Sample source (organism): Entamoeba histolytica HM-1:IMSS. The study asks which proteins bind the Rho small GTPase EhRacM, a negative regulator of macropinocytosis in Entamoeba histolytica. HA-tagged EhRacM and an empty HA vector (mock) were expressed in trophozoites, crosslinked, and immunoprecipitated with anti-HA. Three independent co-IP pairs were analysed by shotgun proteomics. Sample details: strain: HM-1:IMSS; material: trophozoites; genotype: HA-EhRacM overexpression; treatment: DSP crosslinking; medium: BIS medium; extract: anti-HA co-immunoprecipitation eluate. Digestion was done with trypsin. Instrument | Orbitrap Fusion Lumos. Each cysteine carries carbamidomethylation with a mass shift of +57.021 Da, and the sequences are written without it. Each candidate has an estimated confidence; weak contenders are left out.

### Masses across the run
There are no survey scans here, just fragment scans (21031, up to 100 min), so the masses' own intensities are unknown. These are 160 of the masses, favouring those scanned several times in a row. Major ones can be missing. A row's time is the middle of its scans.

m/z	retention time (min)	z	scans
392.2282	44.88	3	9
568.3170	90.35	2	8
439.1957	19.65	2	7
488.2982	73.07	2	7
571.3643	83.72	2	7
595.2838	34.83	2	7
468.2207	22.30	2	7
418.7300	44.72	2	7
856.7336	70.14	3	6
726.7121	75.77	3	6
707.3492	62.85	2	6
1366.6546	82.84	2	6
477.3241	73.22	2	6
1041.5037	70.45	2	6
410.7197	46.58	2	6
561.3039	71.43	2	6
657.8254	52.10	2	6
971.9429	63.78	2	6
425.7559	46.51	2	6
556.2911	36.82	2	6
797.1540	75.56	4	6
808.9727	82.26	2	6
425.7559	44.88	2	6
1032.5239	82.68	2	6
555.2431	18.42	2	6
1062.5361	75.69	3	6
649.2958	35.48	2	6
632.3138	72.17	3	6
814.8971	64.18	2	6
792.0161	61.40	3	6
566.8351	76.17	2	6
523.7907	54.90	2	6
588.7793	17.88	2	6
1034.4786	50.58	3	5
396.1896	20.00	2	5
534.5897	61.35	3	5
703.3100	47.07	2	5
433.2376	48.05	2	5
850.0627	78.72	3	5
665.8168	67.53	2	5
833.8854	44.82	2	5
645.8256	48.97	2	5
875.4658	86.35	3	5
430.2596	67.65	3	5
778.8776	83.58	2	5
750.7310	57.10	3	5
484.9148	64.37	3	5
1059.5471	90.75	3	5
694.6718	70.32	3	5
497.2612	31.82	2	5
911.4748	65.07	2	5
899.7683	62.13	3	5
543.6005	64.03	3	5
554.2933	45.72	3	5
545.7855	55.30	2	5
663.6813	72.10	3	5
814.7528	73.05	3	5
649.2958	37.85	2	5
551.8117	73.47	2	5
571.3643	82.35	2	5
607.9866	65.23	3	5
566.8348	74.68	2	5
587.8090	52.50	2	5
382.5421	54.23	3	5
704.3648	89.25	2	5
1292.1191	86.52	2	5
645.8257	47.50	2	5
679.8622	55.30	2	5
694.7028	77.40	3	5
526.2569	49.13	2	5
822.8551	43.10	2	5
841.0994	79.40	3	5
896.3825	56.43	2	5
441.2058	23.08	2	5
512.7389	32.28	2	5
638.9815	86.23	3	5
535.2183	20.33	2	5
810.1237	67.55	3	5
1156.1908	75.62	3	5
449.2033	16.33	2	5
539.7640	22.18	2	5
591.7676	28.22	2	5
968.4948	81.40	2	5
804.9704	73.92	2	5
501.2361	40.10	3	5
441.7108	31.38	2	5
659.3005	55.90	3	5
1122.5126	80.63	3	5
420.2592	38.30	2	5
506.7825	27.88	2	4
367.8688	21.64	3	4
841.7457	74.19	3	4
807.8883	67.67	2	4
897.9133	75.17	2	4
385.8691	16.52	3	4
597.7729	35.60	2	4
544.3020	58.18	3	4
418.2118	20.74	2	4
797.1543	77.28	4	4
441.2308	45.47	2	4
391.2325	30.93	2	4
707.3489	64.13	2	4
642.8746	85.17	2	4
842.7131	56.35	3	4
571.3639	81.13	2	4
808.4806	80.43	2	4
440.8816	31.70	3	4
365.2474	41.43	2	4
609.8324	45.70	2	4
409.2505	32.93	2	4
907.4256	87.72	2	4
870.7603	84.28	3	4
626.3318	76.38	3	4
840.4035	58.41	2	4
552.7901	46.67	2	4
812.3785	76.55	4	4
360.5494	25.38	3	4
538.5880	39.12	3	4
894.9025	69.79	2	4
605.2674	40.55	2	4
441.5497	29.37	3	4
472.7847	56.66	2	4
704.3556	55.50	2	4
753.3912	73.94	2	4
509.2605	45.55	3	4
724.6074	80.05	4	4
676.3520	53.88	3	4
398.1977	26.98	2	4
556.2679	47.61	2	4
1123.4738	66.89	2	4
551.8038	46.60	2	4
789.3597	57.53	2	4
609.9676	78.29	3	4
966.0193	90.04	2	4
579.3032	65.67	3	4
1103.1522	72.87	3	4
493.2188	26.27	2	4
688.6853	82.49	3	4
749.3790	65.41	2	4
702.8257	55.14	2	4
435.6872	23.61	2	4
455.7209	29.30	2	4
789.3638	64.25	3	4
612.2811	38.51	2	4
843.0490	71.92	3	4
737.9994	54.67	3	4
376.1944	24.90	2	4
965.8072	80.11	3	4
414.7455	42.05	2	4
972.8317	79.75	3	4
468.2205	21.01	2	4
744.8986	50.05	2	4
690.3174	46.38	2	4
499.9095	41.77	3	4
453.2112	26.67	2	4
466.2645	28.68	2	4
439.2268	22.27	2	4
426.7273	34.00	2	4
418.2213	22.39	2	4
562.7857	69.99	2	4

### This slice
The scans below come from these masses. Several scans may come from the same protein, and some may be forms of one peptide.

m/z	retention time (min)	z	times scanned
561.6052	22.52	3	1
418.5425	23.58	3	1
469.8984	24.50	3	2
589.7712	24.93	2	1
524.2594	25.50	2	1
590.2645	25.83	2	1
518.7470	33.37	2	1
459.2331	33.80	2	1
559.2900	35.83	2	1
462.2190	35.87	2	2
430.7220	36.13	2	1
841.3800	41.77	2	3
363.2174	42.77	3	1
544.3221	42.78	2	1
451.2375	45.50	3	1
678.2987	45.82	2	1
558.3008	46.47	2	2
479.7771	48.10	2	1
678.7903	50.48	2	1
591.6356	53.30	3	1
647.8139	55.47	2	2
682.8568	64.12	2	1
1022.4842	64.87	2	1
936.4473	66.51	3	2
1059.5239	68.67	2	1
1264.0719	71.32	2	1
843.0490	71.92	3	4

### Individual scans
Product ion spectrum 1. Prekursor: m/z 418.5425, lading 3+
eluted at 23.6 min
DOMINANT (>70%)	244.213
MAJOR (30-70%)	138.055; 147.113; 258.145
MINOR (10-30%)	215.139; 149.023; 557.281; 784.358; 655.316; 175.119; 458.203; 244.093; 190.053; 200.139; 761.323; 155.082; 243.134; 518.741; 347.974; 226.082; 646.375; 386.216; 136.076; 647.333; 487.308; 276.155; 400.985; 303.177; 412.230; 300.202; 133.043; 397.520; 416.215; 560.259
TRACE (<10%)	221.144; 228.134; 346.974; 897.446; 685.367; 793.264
Candidates:
1) IENLENEHQK	99%
What each peak is: 147.113 -> y1, 215.139 -> a2, 243.134 -> b2, 258.145 -> y2-NH3, 412.230 -> y3, 655.316 -> y5, 784.358 -> y6, 897.446 -> y7

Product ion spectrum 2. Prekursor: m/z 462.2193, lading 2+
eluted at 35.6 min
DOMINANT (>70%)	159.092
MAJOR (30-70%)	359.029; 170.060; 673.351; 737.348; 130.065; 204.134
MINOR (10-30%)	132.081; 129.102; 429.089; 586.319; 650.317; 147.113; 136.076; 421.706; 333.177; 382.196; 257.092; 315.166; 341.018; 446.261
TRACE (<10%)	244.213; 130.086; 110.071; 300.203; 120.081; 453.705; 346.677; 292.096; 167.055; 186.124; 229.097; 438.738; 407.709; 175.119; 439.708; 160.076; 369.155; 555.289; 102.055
Candidates:
1) WSGM[Oxidation]LEGK	99%
What each peak is: 102.055 -> E immonium, 129.102 -> y1-H2O, 130.086 -> y1-NH3, 147.113 -> y1, 159.092 -> W immonium, 186.124 -> y2-H2O, 204.134 -> y2, 292.096 -> int SGM[Oxidation], 315.166 -> y3-H2O, 333.177 -> y3, 446.261 -> y4, 453.705 -> precursor-NH3^2, 586.319 -> y6-CH4SO, 650.317 -> y6, 673.351 -> y7-CH4SO, 737.348 -> y7

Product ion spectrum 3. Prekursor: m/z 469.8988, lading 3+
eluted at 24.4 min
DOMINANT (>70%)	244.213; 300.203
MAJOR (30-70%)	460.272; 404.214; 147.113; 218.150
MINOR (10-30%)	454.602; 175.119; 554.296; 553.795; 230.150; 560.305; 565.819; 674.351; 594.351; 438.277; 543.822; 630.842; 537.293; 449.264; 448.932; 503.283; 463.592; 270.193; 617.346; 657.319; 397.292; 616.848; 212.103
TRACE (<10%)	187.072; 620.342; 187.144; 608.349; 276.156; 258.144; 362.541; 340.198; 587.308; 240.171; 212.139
Candidates:
1) TKIDEM[Oxidation]NGVGEAK	99%
What each peak is: 147.113 -> y1, 212.139 -> b2-H2O, 218.150 -> y2, 230.150 -> b2, 404.214 -> y4, 503.283 -> y5, 560.305 -> y6, 587.308 -> b5, 657.319 -> y7-NH3, 674.351 -> y7

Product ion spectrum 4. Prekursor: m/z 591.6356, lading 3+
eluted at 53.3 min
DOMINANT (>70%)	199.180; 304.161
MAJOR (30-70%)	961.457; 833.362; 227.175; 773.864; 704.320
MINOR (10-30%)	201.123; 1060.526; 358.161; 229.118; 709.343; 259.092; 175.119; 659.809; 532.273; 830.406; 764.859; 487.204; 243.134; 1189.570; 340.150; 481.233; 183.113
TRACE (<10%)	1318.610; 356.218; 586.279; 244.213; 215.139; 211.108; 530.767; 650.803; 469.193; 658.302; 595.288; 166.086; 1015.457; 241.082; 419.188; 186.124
Candidates:
1) LLEVEEVKEGDIDER	99%
What each peak is: 175.119 -> y1, 199.180 -> a2, 201.123 -> int EV-CO, 211.108 -> int EV-H2O, 215.139 -> int LE-CO, 227.175 -> b2, 229.118 -> int EV, 241.082 -> int EE-H2O, 243.134 -> int LE, 259.092 -> int EE, 304.161 -> y2, 340.150 -> int EVE-H2O, 356.218 -> b3, 358.161 -> int EVE, 419.188 -> y3, 481.233 -> y8^2, 487.204 -> int EVEE, 530.767 -> y9^2, 532.273 -> y4, 586.279 -> y10-H2O^2, 595.288 -> y10^2, 650.803 -> y11-H2O^2, 659.809 -> y11^2, 704.320 -> y6, 709.343 -> y12^2, 764.859 -> y13-H2O^2, 773.864 -> y13^2, 830.406 -> y14^2, 833.362 -> y7, 961.457 -> y8, 1060.526 -> y9, 1189.570 -> y10, 1318.610 -> y11

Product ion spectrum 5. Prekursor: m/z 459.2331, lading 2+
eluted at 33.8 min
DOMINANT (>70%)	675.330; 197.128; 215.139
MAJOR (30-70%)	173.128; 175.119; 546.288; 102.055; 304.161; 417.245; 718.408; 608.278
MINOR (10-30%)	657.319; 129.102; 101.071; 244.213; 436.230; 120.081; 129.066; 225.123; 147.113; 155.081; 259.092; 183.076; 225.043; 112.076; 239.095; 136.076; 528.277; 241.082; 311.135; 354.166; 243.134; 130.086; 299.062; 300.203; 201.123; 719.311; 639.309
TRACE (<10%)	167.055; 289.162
Candidates:
1) EIEEIER	98%
What each peak is: 102.055 -> a1, 175.119 -> y1, 215.139 -> a2, 225.123 -> b2-H2O, 241.082 -> int EE-H2O, 243.134 -> b2, 259.092 -> int EE, 304.161 -> y2, 354.166 -> b3-H2O, 417.245 -> y3, 528.277 -> y4-H2O, 546.288 -> y4, 657.319 -> y5-H2O, 675.330 -> y5

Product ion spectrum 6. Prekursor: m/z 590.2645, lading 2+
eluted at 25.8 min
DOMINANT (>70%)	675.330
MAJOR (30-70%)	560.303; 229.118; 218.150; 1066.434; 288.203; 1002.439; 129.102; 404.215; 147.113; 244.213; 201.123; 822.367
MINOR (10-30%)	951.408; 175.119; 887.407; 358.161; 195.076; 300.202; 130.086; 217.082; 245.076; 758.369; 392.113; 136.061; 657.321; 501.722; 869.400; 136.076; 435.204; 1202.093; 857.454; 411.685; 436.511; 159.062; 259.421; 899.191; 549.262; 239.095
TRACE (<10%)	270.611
Against scan 3, this peptide measures about 228.16 Da lighter. The peaks in common include that scan's y1, y2, y4 and y6.
Candidates:
1) IDEM[Oxidation]N[Deamidated]GVGEAK	99%
What each peak is: 129.102 -> y1-H2O, 130.086 -> y1-NH3, 147.113 -> y1, 201.123 -> a2, 217.082 -> int DE-CO, 218.150 -> y2, 229.118 -> b2, 245.076 -> int DE, 358.161 -> b3, 392.113 -> int DEM[Oxidation], 404.215 -> y4, 411.685 -> y8^2, 560.303 -> y6, 657.321 -> y7-H2O, 675.330 -> y7, 758.369 -> y8-CH4SO, 822.367 -> y8, 887.407 -> y9-CH4SO, 951.408 -> y9, 1002.439 -> y10-CH4SO, 1066.434 -> y10

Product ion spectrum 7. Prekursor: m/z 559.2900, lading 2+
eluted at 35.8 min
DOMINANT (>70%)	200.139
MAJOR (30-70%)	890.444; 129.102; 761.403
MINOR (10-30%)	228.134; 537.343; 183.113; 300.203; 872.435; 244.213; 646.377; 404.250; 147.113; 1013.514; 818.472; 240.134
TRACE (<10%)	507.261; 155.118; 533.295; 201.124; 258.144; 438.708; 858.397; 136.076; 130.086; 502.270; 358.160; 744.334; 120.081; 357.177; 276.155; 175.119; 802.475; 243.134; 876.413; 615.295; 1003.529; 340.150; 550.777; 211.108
Candidates:
1) NLEDIEKEK	99%
What each peak is: 129.102 -> y1-H2O, 130.086 -> y1-NH3, 147.113 -> y1, 200.139 -> a2, 211.108 -> b2-NH3, 228.134 -> b2, 243.134 -> int LE, 258.144 -> y2-H2O, 276.155 -> y2, 340.150 -> b3-NH3, 357.177 -> b3, 358.160 -> int LED, 404.250 -> y3, 502.270 -> y8^2, 533.295 -> y4, 550.777 -> precursor-NH3^2, 646.377 -> y5, 761.403 -> y6, 872.435 -> y7-H2O, 890.444 -> y7, 1003.529 -> y8

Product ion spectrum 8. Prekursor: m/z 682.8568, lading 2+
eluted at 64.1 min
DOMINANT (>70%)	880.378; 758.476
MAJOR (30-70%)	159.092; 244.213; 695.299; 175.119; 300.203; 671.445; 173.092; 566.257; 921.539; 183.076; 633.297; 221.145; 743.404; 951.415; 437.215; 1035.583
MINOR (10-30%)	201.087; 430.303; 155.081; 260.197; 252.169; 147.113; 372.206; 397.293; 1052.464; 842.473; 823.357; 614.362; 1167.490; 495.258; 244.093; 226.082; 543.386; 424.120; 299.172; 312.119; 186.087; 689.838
Candidates:
1) EAENYSGALGILK	99%
What each peak is: 147.113 -> y1, 173.092 -> a2, 183.076 -> b2-H2O, 201.087 -> b2, 260.197 -> y2, 299.172 -> int GALG, 312.119 -> b3-H2O, 430.303 -> y4, 543.386 -> y5, 671.445 -> y7, 758.476 -> y8, 921.539 -> y9, 1035.583 -> y10

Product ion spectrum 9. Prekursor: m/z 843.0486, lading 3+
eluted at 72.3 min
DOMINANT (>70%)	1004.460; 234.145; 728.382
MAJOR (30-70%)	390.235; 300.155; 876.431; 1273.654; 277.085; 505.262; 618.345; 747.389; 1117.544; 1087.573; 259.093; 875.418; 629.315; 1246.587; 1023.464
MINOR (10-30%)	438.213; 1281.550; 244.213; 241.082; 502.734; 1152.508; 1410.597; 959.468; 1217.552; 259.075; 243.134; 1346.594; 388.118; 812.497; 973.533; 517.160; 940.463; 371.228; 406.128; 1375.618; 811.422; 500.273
Candidates:
1) KLEEEVM[Oxidation]ELEEEM[Oxidation]EELDGVSK	99%
What each peak is: 234.145 -> y2, 241.082 -> int EE-H2O, 243.134 -> int LE, 259.075 -> int M[Oxidation]E-H2O, 259.093 -> int EE, 277.085 -> int M[Oxidation]E, 371.228 -> b3, 388.118 -> int EEM[Oxidation]-H2O, 390.235 -> y4, 406.128 -> int EEM[Oxidation], 438.213 -> b7^2, 500.273 -> b4, 502.734 -> b8^2, 505.262 -> y5, 618.345 -> y6, 629.315 -> b5, 728.382 -> b6, 747.389 -> y7, 811.422 -> b7-CH4SO, 875.418 -> b7, 876.431 -> y8, 940.463 -> b8-CH4SO, 959.468 -> y9-CH4SO, 1004.460 -> b8, 1023.464 -> y9, 1117.544 -> b9, 1152.508 -> y10, 1217.552 -> y11-CH4SO, 1246.587 -> b10, 1281.550 -> y11, 1346.594 -> y12-CH4SO, 1375.618 -> b11, 1410.597 -> y12

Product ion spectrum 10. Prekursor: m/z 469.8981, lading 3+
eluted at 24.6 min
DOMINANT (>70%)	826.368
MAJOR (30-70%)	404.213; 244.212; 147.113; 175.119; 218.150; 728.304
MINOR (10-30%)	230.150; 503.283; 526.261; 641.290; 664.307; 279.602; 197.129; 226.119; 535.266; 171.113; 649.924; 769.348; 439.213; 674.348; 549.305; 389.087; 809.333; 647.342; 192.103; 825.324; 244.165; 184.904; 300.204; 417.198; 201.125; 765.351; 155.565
The same precursor as scan 3 and at about the same time. Recurring here: that scan's b2, y1, y2, y4, y5 and y7.
Candidates:
1) TKIDEM[Oxidation]NGVGEAK	99%
What each peak is: 147.113 -> y1, 201.125 -> y2-NH3, 218.150 -> y2, 230.150 -> b2, 404.213 -> y4, 503.283 -> y5, 674.348 -> y7

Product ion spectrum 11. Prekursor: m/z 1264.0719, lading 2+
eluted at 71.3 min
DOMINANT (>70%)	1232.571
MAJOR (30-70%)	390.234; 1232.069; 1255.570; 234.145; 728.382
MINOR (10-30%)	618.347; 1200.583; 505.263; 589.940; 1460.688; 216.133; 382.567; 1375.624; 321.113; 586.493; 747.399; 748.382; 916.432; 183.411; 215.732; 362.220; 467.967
The same neutral mass as scan 9, at another charge. Shared peaks include scan 9's b6, b11, y2, y4, y5, y6 and y7.
Candidates:
1) KLEEEVM[Oxidation]ELEEEM[Oxidation]EELDGVSK	90%
What each peak is: 216.133 -> y2-H2O, 234.145 -> y2, 390.234 -> y4, 505.263 -> y5, 618.347 -> y6, 728.382 -> b6, 747.399 -> y7, 1232.069 -> precursor-CH4SO^2, 1232.571 -> precursor-CH4SO^2 M+1, 1255.570 -> precursor-NH3^2, 1375.624 -> b11

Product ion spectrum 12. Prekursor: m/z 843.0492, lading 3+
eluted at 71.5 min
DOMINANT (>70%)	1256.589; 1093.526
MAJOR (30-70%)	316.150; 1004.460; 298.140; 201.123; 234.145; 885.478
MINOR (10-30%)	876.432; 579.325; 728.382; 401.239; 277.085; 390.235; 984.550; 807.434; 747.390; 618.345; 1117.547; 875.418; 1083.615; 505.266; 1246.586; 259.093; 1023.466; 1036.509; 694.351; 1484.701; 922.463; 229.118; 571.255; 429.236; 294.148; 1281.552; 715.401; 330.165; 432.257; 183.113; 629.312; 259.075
Same precursor as scan 9. Recurring here: scan 9's y2, y4, y5, y6, y7, y8, y9 and y11.
Candidates:
1) KLEEEVM[Oxidation]ELEEEM[Oxidation]EELDGVSK	99%
What each peak is: 234.145 -> y2, 390.235 -> y4, 505.266 -> y5, 618.345 -> y6, 629.312 -> b5, 728.382 -> b6, 747.390 -> y7, 875.418 -> b7, 876.432 -> y8, 1004.460 -> b8, 1023.466 -> y9, 1117.547 -> b9, 1246.586 -> b10, 1281.552 -> y11
Looks chimeric with: VTDIYGNDLDFSLGR, charge 2, m/z 842.91; its peaks: 201.123 -> b2, 316.150 -> b3, 429.236 -> b4, 432.257 -> y4, 579.325 -> y5, 694.351 -> y6, 807.434 -> y7, 922.463 -> y8, 1036.509 -> y9, 1093.526 -> y10, 1256.589 -> y11, 1484.701 -> y13

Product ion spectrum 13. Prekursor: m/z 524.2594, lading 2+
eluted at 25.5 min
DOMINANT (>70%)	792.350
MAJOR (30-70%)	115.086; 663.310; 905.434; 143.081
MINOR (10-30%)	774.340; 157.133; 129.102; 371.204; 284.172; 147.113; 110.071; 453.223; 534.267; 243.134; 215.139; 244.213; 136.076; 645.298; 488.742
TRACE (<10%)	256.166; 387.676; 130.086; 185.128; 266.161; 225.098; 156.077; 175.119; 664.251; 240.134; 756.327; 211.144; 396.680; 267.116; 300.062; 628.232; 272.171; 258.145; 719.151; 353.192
Candidates:
1) AAIEEYSHK	99%
What each peak is: 110.071 -> H immonium, 115.086 -> a2, 129.102 -> y1-H2O, 130.086 -> y1-NH3, 136.076 -> Y immonium, 143.081 -> b2, 147.113 -> y1, 157.133 -> int AI-CO, 185.128 -> int AI, 215.139 -> int IE-CO, 225.098 -> int SH, 243.134 -> int IE, 256.166 -> b3, 266.161 -> y2-H2O, 284.172 -> y2, 353.192 -> y3-H2O, 371.204 -> y3, 387.676 -> y6-H2O^2, 396.680 -> y6^2, 453.223 -> y7^2, 488.742 -> y8^2, 534.267 -> y4, 645.298 -> y5-H2O, 663.310 -> y5, 774.340 -> y6-H2O, 792.350 -> y6, 905.434 -> y7

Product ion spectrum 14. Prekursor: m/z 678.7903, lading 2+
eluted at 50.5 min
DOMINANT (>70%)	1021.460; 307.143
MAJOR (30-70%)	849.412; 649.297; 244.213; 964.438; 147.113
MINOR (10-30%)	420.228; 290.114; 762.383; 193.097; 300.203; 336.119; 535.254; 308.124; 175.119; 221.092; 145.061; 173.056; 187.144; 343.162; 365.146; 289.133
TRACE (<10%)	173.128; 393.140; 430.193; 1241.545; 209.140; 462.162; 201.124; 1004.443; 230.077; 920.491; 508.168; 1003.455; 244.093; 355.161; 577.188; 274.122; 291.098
Candidates:
1) N[Deamidated]GYGDSINDICK	99%
What each peak is: 145.061 -> a2, 147.113 -> y1, 173.056 -> b2, 173.128 -> int SI-CO, 193.097 -> int GY-CO, 201.124 -> int SI, 221.092 -> int GY, 230.077 -> int ND, 274.122 -> int IC, 289.133 -> y2-H2O, 290.114 -> y2-NH3, 307.143 -> y2, 308.124 -> a3, 336.119 -> b3, 343.162 -> int IND, 365.146 -> a4, 393.140 -> b4, 420.228 -> y3, 430.193 -> int DSIN, 508.168 -> b5, 535.254 -> y4, 577.188 -> b6-H2O, 649.297 -> y5, 762.383 -> y6, 849.412 -> y7, 964.438 -> y8, 1003.455 -> y9-H2O, 1004.443 -> y9-NH3, 1021.460 -> y9, 1241.545 -> y11

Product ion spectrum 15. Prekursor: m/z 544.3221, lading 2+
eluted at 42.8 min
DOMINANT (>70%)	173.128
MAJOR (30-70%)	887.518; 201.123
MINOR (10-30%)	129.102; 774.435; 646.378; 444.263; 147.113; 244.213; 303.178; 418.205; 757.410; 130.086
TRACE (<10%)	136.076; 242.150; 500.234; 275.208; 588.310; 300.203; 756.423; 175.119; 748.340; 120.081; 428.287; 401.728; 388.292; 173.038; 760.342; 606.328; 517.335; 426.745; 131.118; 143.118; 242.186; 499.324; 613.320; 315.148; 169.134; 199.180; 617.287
Candidates:
1) SILQEELKK	99%
What each peak is: 129.102 -> y1-H2O, 130.086 -> y1-NH3, 147.113 -> y1, 173.128 -> a2, 201.123 -> b2, 242.150 -> int LQ, 242.186 -> int LK, 275.208 -> y2, 388.292 -> y3, 444.263 -> y7^2, 499.324 -> y4-H2O, 500.234 -> int LQEE, 517.335 -> y4, 646.378 -> y5, 756.423 -> y6-H2O, 757.410 -> y6-NH3, 774.435 -> y6, 887.518 -> y7

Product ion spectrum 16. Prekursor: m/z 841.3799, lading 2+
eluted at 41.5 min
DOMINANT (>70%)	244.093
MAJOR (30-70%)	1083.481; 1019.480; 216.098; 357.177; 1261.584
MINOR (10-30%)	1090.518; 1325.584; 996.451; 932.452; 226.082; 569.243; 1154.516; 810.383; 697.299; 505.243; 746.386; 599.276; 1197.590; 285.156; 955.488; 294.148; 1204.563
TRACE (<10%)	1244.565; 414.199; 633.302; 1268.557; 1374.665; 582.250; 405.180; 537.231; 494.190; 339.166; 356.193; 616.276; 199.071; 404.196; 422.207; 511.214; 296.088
Candidates:
1) NELGNASGELQM[Oxidation]QM[Oxidation]K	99%
What each peak is: 216.098 -> a2, 226.082 -> b2-H2O, 244.093 -> b2, 285.156 -> int LGN, 294.148 -> y2, 339.166 -> b3-H2O, 356.193 -> int LGNA, 357.177 -> b3, 404.196 -> y3-H2O, 405.180 -> y3-NH3, 414.199 -> b4, 422.207 -> y3, 505.243 -> y4-CH4SO, 511.214 -> b5-NH3, 569.243 -> y4, 582.250 -> b6-NH3, 599.276 -> b6, 633.302 -> y5-CH4SO, 697.299 -> y5, 746.386 -> y6-CH4SO, 810.383 -> y6, 932.452 -> y8-CH4SO, 996.451 -> y8, 1019.480 -> y9-CH4SO, 1083.481 -> y9, 1090.518 -> y10-CH4SO, 1154.516 -> y10, 1204.563 -> y11-CH4SO, 1261.584 -> y12-CH4SO, 1268.557 -> y11, 1325.584 -> y12, 1374.665 -> y13-CH4SO

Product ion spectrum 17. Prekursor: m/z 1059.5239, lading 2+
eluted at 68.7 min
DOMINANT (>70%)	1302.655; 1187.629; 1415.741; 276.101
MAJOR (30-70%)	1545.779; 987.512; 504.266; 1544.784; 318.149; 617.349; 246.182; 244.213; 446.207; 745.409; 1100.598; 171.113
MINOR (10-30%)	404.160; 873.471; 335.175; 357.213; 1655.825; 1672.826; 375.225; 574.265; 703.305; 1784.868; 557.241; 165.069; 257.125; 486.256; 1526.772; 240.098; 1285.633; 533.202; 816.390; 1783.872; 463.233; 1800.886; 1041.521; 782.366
Candidates:
1) GLM[Oxidation]QQELDSLNQQIEEVK	99%
What each peak is: 171.113 -> b2, 246.182 -> y2, 257.125 -> int QQ, 276.101 -> int M[Oxidation]Q, 318.149 -> b3, 357.213 -> y3-H2O, 375.225 -> y3, 404.160 -> int M[Oxidation]QQ, 446.207 -> b4, 486.256 -> y4-H2O, 504.266 -> y4, 533.202 -> int M[Oxidation]QQE, 557.241 -> b5-NH3, 574.265 -> b5, 617.349 -> y5, 703.305 -> b6, 745.409 -> y6, 816.390 -> b7, 873.471 -> y7, 987.512 -> y8, 1100.598 -> y9, 1187.629 -> y10, 1285.633 -> y11-NH3, 1302.655 -> y11, 1415.741 -> y12, 1526.772 -> y13-H2O, 1544.784 -> y13, 1545.779 -> y13 M+1, 1655.825 -> y14-NH3, 1672.826 -> y14, 1783.872 -> y15-NH3, 1784.868 -> y15-NH3 M+1, 1800.886 -> y15

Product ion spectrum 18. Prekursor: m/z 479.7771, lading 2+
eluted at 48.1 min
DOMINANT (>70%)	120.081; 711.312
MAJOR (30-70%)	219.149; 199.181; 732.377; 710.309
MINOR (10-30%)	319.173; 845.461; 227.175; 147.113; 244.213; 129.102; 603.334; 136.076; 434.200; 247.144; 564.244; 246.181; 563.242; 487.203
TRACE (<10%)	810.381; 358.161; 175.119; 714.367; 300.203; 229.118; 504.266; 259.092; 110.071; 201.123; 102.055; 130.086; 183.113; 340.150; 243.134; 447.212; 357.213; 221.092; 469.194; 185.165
Compared with scan 4, the neutral mass is about 814.35 Da lighter. The peaks in common include that scan's b2. Shifted by that mass: that scan's y8 to 147.113 (y1 here), y9 to 246.181 (y2 here), y11 to 504.266 (y4 here).
Candidates:
1) LLEVEEVK	99%
What each peak is: 102.055 -> E immonium, 129.102 -> y1-H2O, 130.086 -> y1-NH3, 147.113 -> y1, 199.181 -> a2, 227.175 -> b2, 246.181 -> y2, 340.150 -> int EVE-H2O, 357.213 -> y3-H2O, 358.161 -> int EVE, 487.203 -> int EVEE, 504.266 -> y4, 603.334 -> y5, 714.367 -> y6-H2O, 732.377 -> y6, 845.461 -> y7
Looks chimeric with: FVFEDGSR, charge 2, m/z 478.73; its peaks: 175.119 -> y1, 247.144 -> b2, 319.173 -> y3, 434.200 -> y4, 563.242 -> y5, 710.309 -> y6

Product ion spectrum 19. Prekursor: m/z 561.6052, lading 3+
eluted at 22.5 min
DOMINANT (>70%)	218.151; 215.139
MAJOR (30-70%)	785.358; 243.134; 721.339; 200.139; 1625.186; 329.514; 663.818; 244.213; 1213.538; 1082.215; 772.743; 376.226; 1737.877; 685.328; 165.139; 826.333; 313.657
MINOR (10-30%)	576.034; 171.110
Candidates:
1) IENLENEHQKDDAK	90%
What each peak is: 200.139 -> y2-H2O, 215.139 -> a2, 218.151 -> y2, 243.134 -> b2, 663.818 -> y11^2, 785.358 -> y13^2, 1213.538 -> y10

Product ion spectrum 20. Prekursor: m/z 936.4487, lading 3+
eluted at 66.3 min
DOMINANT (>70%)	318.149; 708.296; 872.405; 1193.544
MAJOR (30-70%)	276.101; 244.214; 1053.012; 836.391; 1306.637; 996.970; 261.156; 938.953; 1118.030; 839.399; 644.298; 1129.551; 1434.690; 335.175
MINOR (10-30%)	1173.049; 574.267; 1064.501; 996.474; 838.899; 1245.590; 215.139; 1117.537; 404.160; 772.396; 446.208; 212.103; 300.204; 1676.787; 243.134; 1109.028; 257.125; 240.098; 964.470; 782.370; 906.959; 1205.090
Relative to scan 17, the neutral mass is about 689.29 Da heavier. The peaks in common include that scan's b3, b4 and b5. Shifted by that mass: scan 17's y3 to 1064.501 (y9 here), y4 to 1193.544 (y10 here), y5 to 1306.637 (y11 here), y6 to 1434.690 (y12 here), y8 to 1676.787 (y14 here).
Candidates:
1) GLM[Oxidation]QQELDSLNQQIEEVKGM[Oxidation]NENK	99%
What each peak is: 215.139 -> int EL-CO, 243.134 -> int EL, 257.125 -> int QQ, 261.156 -> y2, 276.101 -> int M[Oxidation]Q, 318.149 -> b3, 404.160 -> int M[Oxidation]QQ, 446.208 -> b4, 574.267 -> b5, 644.298 -> y6-CH4SO, 708.296 -> y6, 772.396 -> y7-CH4SO, 836.391 -> y7, 838.899 -> y14^2, 839.399 -> y14^2 M+1, 906.959 -> y16-CH4SO^2, 938.953 -> y16^2, 964.470 -> y17-CH4SO^2, 996.474 -> y17^2, 996.970 -> y17^2 M+1, 1053.012 -> y18^2, 1064.501 -> y9, 1109.028 -> y19-NH3^2, 1117.537 -> y19^2, 1118.030 -> y19^2 M+1, 1129.551 -> y10-CH4SO, 1173.049 -> y20-NH3^2, 1193.544 -> y10, 1245.590 -> b11, 1306.637 -> y11, 1434.690 -> y12, 1676.787 -> y14

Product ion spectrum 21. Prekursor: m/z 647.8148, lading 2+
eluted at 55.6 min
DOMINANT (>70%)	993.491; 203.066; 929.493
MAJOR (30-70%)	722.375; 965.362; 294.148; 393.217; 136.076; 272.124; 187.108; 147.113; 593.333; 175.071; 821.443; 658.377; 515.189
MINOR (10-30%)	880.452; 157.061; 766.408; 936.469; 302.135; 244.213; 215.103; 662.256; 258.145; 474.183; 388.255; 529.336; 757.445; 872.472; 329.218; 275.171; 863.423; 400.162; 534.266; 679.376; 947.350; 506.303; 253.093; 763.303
Candidates:
1) SDVGDVESIVM[Oxidation]K	99%
What each peak is: 147.113 -> y1, 175.071 -> a2, 187.108 -> int DV-CO, 203.066 -> b2, 215.103 -> int DV, 272.124 -> int DVG, 294.148 -> y2, 302.135 -> b3, 329.218 -> y3-CH4SO, 393.217 -> y3, 474.183 -> b5, 506.303 -> y4, 529.336 -> y5-CH4SO, 593.333 -> y5, 658.377 -> y6-CH4SO, 722.375 -> y6, 757.445 -> y7-CH4SO, 821.443 -> y7, 872.472 -> y8-CH4SO, 929.493 -> y9-CH4SO, 936.469 -> y8, 993.491 -> y9
Looks chimeric with: FDHDFTSDVNSYQIQK, charge 3, m/z 648.63; its peaks: 275.171 -> y2, 388.255 -> y3, 400.162 -> b3, 515.189 -> b4, 662.256 -> b5, 679.376 -> y5, 763.303 -> b6, 766.408 -> y6, 880.452 -> y7, 965.362 -> b8

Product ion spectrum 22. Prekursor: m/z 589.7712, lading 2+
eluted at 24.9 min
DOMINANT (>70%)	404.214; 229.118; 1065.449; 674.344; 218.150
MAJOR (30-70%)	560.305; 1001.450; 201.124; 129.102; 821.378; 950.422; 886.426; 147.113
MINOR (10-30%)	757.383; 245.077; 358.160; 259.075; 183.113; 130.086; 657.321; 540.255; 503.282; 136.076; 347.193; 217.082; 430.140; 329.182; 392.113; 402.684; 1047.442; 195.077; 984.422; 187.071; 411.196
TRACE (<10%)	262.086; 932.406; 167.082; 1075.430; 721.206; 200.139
Compared with scan 6, the neutral mass is about 0.99 Da lighter. The peaks in common include that scan's b2, b3, y1, y2, y4 and y6. Shifted by that mass, divided by the ion's charge: that scan's y7 to 674.344, y8 to 821.378, y8^2 to 411.196, y9 to 950.422, y10 to 1065.449.
Candidates:
1) IDEM[Oxidation]NGVGEAK	99%
What each peak is: 129.102 -> y1-H2O, 130.086 -> y1-NH3, 147.113 -> y1, 187.071 -> int GE, 200.139 -> y2-H2O, 201.124 -> a2, 217.082 -> int DE-CO, 218.150 -> y2, 229.118 -> b2, 245.077 -> int DE, 262.086 -> int M[Oxidation]N, 329.182 -> y3-H2O, 347.193 -> y3, 358.160 -> b3, 392.113 -> int DEM[Oxidation], 402.684 -> y8-NH3^2, 404.214 -> y4, 411.196 -> y8^2, 503.282 -> y5, 560.305 -> y6, 657.321 -> y7-NH3, 674.344 -> y7, 757.383 -> y8-CH4SO, 821.378 -> y8, 886.426 -> y9-CH4SO, 932.406 -> y9-H2O, 950.422 -> y9, 1001.450 -> y10-CH4SO, 1047.442 -> y10-H2O, 1065.449 -> y10

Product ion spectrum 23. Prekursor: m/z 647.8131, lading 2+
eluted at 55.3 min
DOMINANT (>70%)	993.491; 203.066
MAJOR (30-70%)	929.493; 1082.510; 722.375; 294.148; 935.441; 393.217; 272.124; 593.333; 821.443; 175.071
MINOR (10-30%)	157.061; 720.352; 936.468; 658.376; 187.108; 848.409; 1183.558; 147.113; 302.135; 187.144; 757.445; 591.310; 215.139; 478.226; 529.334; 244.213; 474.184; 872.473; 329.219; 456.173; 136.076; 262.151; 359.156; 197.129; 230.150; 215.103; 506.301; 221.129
The same precursor as scan 21 and at about the same time. Shared peaks include that scan's y2, y3, y4, y5, y6, y7, y8 and y9.
Candidates:
1) SDVGDVESIVM[Oxidation]K	99%
What each peak is: 147.113 -> y1, 175.071 -> a2, 187.108 -> int DV-CO, 203.066 -> b2, 215.103 -> int DV, 230.150 -> y2-CH4SO, 272.124 -> int DVG, 294.148 -> y2, 302.135 -> b3, 329.219 -> y3-CH4SO, 359.156 -> b4, 393.217 -> y3, 456.173 -> b5-H2O, 474.184 -> b5, 506.301 -> y4, 529.334 -> y5-CH4SO, 593.333 -> y5, 658.376 -> y6-CH4SO, 722.375 -> y6, 757.445 -> y7-CH4SO, 821.443 -> y7, 872.473 -> y8-CH4SO, 929.493 -> y9-CH4SO, 936.468 -> y8, 993.491 -> y9

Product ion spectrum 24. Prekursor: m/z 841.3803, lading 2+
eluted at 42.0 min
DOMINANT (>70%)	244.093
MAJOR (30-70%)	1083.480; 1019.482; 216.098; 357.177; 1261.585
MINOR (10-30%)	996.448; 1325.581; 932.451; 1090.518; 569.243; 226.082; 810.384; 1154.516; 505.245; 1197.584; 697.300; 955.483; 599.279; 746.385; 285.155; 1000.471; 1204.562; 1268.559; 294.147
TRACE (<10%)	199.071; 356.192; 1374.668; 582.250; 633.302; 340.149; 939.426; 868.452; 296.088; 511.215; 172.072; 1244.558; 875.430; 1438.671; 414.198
The same precursor as scan 16. The peaks in common include scan 16's y4, y5, y6, y8, y9, y10, y11 and y12.
Candidates:
1) NELGNASGELQM[Oxidation]QM[Oxidation]K	99%
What each peak is: 172.072 -> int GN, 216.098 -> a2, 226.082 -> b2-H2O, 244.093 -> b2, 285.155 -> int LGN, 294.147 -> y2, 340.149 -> b3-NH3, 356.192 -> int LGNA, 357.177 -> b3, 414.198 -> b4, 505.245 -> y4-CH4SO, 511.215 -> b5-NH3, 569.243 -> y4, 582.250 -> b6-NH3, 599.279 -> b6, 633.302 -> y5-CH4SO, 697.300 -> y5, 746.385 -> y6-CH4SO, 810.384 -> y6, 875.430 -> y7-CH4SO, 932.451 -> y8-CH4SO, 939.426 -> y7, 996.448 -> y8, 1019.482 -> y9-CH4SO, 1083.480 -> y9, 1090.518 -> y10-CH4SO, 1154.516 -> y10, 1204.562 -> y11-CH4SO, 1261.585 -> y12-CH4SO, 1268.559 -> y11, 1325.581 -> y12, 1374.668 -> y13-CH4SO, 1438.671 -> y13

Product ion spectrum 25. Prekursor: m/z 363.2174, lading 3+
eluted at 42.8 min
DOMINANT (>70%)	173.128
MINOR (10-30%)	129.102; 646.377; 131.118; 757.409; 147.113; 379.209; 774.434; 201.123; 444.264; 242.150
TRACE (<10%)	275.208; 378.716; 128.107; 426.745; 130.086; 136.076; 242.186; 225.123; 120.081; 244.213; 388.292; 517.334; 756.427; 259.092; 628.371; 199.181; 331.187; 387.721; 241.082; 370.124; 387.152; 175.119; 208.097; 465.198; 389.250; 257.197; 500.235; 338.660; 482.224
Same neutral mass as scan 15, in a different charge state and at about the same time. Shared peaks include that scan's b2, y1, y2, y3, y4, y5, y6 and y7^2.
Candidates:
1) SILQEELKK	99%
What each peak is: 129.102 -> y1-H2O, 130.086 -> y1-NH3, 147.113 -> y1, 173.128 -> a2, 201.123 -> b2, 241.082 -> int EE-H2O, 242.150 -> int LQ, 242.186 -> int LK, 257.197 -> y2-H2O, 259.092 -> int EE, 275.208 -> y2, 378.716 -> y6-H2O^2, 379.209 -> y6-NH3^2, 387.152 -> int QEE, 387.721 -> y6^2, 388.292 -> y3, 444.264 -> y7^2, 500.235 -> int LQEE, 517.334 -> y4, 628.371 -> y5-H2O, 646.377 -> y5, 756.427 -> y6-H2O, 757.409 -> y6-NH3, 774.434 -> y6

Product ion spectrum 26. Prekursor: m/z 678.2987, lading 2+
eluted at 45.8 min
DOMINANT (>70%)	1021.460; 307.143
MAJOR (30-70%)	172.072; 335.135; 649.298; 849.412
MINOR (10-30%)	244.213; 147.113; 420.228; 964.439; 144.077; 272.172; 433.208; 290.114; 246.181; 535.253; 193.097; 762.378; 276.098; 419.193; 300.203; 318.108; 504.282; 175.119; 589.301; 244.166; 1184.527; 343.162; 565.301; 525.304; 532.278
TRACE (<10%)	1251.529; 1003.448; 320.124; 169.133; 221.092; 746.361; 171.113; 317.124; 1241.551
Against scan 14, this peptide measures about 0.98 Da lighter. The peaks in common include scan 14's y3, y4, y5, y6, y7, y8, y9 and y11. Shifted by that mass: scan 14's b2 to 172.072, b3 to 335.135.
Candidates:
1) NGYGDSINDICK	99%
What each peak is: 144.077 -> a2, 147.113 -> y1, 172.072 -> b2, 193.097 -> int GY-CO, 221.092 -> int GY, 290.114 -> y2-NH3, 307.143 -> y2, 317.124 -> b3-H2O, 318.108 -> b3-NH3, 335.135 -> b3, 343.162 -> int IND, 420.228 -> y3, 535.253 -> y4, 649.298 -> y5, 762.378 -> y6, 849.412 -> y7, 964.439 -> y8, 1003.448 -> y9-H2O, 1021.460 -> y9, 1184.527 -> y10, 1241.551 -> y11

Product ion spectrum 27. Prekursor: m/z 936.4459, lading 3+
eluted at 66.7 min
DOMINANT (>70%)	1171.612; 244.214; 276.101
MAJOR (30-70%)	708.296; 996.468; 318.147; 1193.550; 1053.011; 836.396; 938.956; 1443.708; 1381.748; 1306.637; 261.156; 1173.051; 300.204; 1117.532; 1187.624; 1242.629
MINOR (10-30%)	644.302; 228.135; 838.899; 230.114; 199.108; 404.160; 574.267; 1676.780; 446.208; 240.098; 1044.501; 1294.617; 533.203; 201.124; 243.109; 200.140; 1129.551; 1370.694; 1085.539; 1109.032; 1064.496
Same precursor as scan 20 and at about the same time. Shared peaks include that scan's y10, y11, y14, y14^2, y16^2, y17^2, y18^2 and y19^2.
Candidates:
1) GLM[Oxidation]QQELDSLNQQIEEVKGM[Oxidation]NENK	99%
What each peak is: 200.140 -> int LN-CO, 201.124 -> int SL, 228.135 -> int LN, 243.109 -> int NQ, 261.156 -> y2, 276.101 -> int M[Oxidation]Q, 318.147 -> b3, 404.160 -> int M[Oxidation]QQ, 446.208 -> b4, 533.203 -> int M[Oxidation]QQE, 574.267 -> b5, 644.302 -> y6-CH4SO, 708.296 -> y6, 836.396 -> y7, 838.899 -> y14^2, 938.956 -> y16^2, 996.468 -> y17^2, 1044.501 -> y18-NH3^2, 1053.011 -> y18^2, 1064.496 -> y9, 1085.539 -> y19-CH4SO^2, 1109.032 -> y19-NH3^2, 1117.532 -> y19^2, 1129.551 -> y10-CH4SO, 1173.051 -> y20-NH3^2, 1193.550 -> y10, 1242.629 -> y11-CH4SO, 1306.637 -> y11, 1370.694 -> y12-CH4SO, 1676.780 -> y14

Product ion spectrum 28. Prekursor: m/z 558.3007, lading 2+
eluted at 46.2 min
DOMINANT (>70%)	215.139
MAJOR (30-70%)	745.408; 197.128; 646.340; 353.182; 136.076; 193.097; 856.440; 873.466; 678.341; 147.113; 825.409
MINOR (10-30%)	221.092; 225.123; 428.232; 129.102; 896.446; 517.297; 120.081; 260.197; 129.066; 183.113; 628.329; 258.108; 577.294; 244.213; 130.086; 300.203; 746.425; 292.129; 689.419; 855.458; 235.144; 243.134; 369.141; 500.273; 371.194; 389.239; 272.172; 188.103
Candidates:
1) EIQVEQELK	99%
What each peak is: 129.102 -> y1-H2O, 130.086 -> y1-NH3, 147.113 -> y1, 215.139 -> a2, 225.123 -> b2-H2O, 243.134 -> b2, 258.108 -> int EQ, 260.197 -> y2, 353.182 -> b3-H2O, 371.194 -> b3, 389.239 -> y3, 428.232 -> y7-H2O^2, 500.273 -> y4-NH3, 517.297 -> y4, 628.329 -> y5-H2O, 646.340 -> y5, 745.408 -> y6, 855.458 -> y7-H2O, 856.440 -> y7-NH3, 873.466 -> y7
Looks chimeric with: GYAFTTTAER, charge 2, m/z 558.77; its peaks: 221.092 -> b2, 292.129 -> b3, 577.294 -> y5, 678.341 -> y6, 825.409 -> y7, 896.446 -> y8

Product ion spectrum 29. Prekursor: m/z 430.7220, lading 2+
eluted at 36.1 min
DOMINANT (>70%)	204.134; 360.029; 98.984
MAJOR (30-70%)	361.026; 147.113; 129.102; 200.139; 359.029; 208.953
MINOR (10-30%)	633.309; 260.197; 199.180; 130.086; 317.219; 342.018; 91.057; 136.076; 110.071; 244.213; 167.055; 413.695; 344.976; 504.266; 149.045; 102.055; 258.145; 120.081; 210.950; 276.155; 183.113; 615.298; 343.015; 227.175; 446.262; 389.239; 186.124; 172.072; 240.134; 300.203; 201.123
Relative to scan 7, the neutral mass is about 257.14 Da lighter. The peaks in common include scan 7's y1 and y2. Moved by the same mass: that scan's y5 to 389.239 (y3 here), y6 to 504.266 (y4 here), y7 to 633.309 (y5 here).
Candidates:
1) NLEDIEK	98%
What each peak is: 102.055 -> E immonium, 129.102 -> y1-H2O, 130.086 -> y1-NH3, 147.113 -> y1, 200.139 -> a2, 258.145 -> y2-H2O, 276.155 -> y2, 389.239 -> y3, 504.266 -> y4, 615.298 -> y5-H2O, 633.309 -> y5

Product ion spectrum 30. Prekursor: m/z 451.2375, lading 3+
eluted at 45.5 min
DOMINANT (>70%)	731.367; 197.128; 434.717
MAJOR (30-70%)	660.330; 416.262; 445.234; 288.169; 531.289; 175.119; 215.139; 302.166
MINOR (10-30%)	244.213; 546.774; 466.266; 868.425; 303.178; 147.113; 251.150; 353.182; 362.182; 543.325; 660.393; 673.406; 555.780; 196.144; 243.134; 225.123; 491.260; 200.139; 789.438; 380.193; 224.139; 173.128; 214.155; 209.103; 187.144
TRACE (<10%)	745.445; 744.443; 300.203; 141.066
Candidates:
1) QLELHAEDLQR	99%
What each peak is: 175.119 -> y1, 209.103 -> int HA, 214.155 -> a2, 215.139 -> int LE-CO, 224.139 -> b2-H2O, 225.123 -> b2-NH3, 243.134 -> int LE, 251.150 -> int LH, 302.166 -> b5-H2O^2, 303.178 -> y2, 353.182 -> b3-H2O, 362.182 -> int ELH-H2O, 380.193 -> int ELH, 416.262 -> y3, 434.717 -> y7^2, 445.234 -> precursor-H2O^3, 466.266 -> b4-H2O, 491.260 -> y8^2, 531.289 -> y4, 546.774 -> y9-H2O^2, 555.780 -> y9^2, 660.330 -> y5, 731.367 -> y6, 868.425 -> y7

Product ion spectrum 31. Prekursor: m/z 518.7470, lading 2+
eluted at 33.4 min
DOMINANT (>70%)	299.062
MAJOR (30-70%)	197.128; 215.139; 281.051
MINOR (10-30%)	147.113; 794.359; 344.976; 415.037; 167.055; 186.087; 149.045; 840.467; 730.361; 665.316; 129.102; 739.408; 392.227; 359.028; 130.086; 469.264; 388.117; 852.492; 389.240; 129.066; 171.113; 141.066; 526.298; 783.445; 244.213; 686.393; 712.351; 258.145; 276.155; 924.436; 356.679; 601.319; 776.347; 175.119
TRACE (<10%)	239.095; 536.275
Candidates:
1) EIEEM[Oxidation]IEK	99%
What each peak is: 129.102 -> y1-H2O, 130.086 -> y1-NH3, 147.113 -> y1, 215.139 -> a2, 258.145 -> y2-H2O, 276.155 -> y2, 389.240 -> y3, 536.275 -> y4, 601.319 -> y5-CH4SO, 665.316 -> y5, 730.361 -> y6-CH4SO, 776.347 -> y6-H2O, 794.359 -> y6

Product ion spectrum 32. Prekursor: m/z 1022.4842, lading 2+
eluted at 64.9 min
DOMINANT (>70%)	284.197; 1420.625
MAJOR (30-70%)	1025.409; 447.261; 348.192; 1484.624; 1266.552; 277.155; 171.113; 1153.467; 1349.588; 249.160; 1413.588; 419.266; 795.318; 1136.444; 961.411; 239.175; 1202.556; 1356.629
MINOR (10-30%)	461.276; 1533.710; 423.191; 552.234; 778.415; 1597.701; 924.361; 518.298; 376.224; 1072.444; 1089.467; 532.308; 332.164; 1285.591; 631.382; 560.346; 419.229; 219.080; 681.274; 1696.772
Candidates:
1) VAIYLAM[Oxidation]LQTENEEM[Oxidation]EK	99%
What each peak is: 171.113 -> b2, 219.080 -> int AM[Oxidation], 249.160 -> int IY-CO, 277.155 -> int IY, 284.197 -> b3, 332.164 -> int LAM[Oxidation], 348.192 -> int AIY, 419.266 -> a4, 423.191 -> y3, 447.261 -> b4, 461.276 -> int AIYL, 552.234 -> y4, 560.346 -> b5, 631.382 -> b6, 681.274 -> y5, 778.415 -> b7, 795.318 -> y6, 924.361 -> y7, 961.411 -> y8-CH4SO, 1025.409 -> y8, 1089.467 -> y9-CH4SO, 1136.444 -> y9-NH3, 1153.467 -> y9, 1202.556 -> y10-CH4SO, 1266.552 -> y10, 1349.588 -> y11-CH4SO, 1413.588 -> y11, 1420.625 -> y12-CH4SO, 1484.624 -> y12, 1533.710 -> y13-CH4SO, 1597.701 -> y13, 1696.772 -> y14-CH4SO

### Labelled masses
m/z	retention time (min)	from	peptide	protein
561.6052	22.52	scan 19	IENLENEHQKDDAK	Cortexillin II, putative (C4LVI7)
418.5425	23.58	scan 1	IENLENEHQK	Cortexillin II, putative (C4LVI7)
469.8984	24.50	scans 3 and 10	TKIDEM[Oxidation]NGVGEAK	Cortexillin II, putative (C4LVI7)
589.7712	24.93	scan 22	IDEM[Oxidation]NGVGEAK	Cortexillin II, putative (C4LVI7)
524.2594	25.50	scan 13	AAIEEYSHK	Cortexillin II, putative (C4LVI7)
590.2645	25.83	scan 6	IDEM[Oxidation]N[Deamidated]GVGEAK	Cortexillin II, putative (C4LVI7)
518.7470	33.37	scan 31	EIEEM[Oxidation]IEK	Cortexillin II, putative (C4LVI7)
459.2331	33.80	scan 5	EIEEIER	Cortexillin II, putative (C4LVI7)
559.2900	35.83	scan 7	NLEDIEKEK	Cortexillin II, putative (C4LVI7)
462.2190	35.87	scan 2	WSGM[Oxidation]LEGK	Cortexillin II, putative (C4LVI7)
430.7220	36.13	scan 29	NLEDIEK	Cortexillin II, putative (C4LVI7)
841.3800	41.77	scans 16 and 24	NELGNASGELQM[Oxidation]QM[Oxidation]K	Cortexillin II, putative (C4LVI7)
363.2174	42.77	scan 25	SILQEELKK	Cortexillin II, putative (C4LVI7)
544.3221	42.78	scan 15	SILQEELKK	Cortexillin II, putative (C4LVI7)
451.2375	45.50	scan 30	QLELHAEDLQR	Cortexillin II, putative (C4LVI7)
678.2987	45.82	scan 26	NGYGDSINDICK	Cortexillin II, putative (C4LVI7)
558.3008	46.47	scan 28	EIQVEQELK	Cortexillin II, putative (C4LVI7)
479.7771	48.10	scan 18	LLEVEEVK	Cortexillin II, putative (C4LVI7)
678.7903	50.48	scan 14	N[Deamidated]GYGDSINDICK	Cortexillin II, putative (C4LVI7)
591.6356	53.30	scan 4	LLEVEEVKEGDIDER	Cortexillin II, putative (C4LVI7)
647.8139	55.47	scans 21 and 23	SDVGDVESIVM[Oxidation]K	Cortexillin II, putative (C4LVI7)
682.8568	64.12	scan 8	EAENYSGALGILK	Cortexillin II, putative (C4LVI7)
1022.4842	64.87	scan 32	VAIYLAM[Oxidation]LQTENEEM[Oxidation]EK	Cortexillin II, putative (C4LVI7)
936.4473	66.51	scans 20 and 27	GLM[Oxidation]QQELDSLNQQIEEVKGM[Oxidation]NENK	Cortexillin II, putative (C4LVI7)
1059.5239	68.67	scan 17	GLM[Oxidation]QQELDSLNQQIEEVK	Cortexillin II, putative (C4LVI7)
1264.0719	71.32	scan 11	KLEEEVM[Oxidation]ELEEEM[Oxidation]EELDGVSK	Cortexillin II, putative (C4LVI7)
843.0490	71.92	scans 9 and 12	KLEEEVM[Oxidation]ELEEEM[Oxidation]EELDGVSK	Cortexillin II, putative (C4LVI7)

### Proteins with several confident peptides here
- Scans 1, 2, 3, 4, 5, 6, 7, 8, 9, 10, 11, 12, 13, 14, 15, 16, 17, 18, 19, 20, 21, 22, 23, 24, 25, 26, 27, 28, 29, 30, 31 and 32: 23 peptides of Cortexillin II, putative (EHI_103430, C4LVI7). These scans cover residues 237-251, 275-289, 304-311, 313-336, 339-345, 352-360, 375-388, 390-398, 409-417, 435-455, 460-493, 495-525, 539-555 and 559-571 of its 584 residues.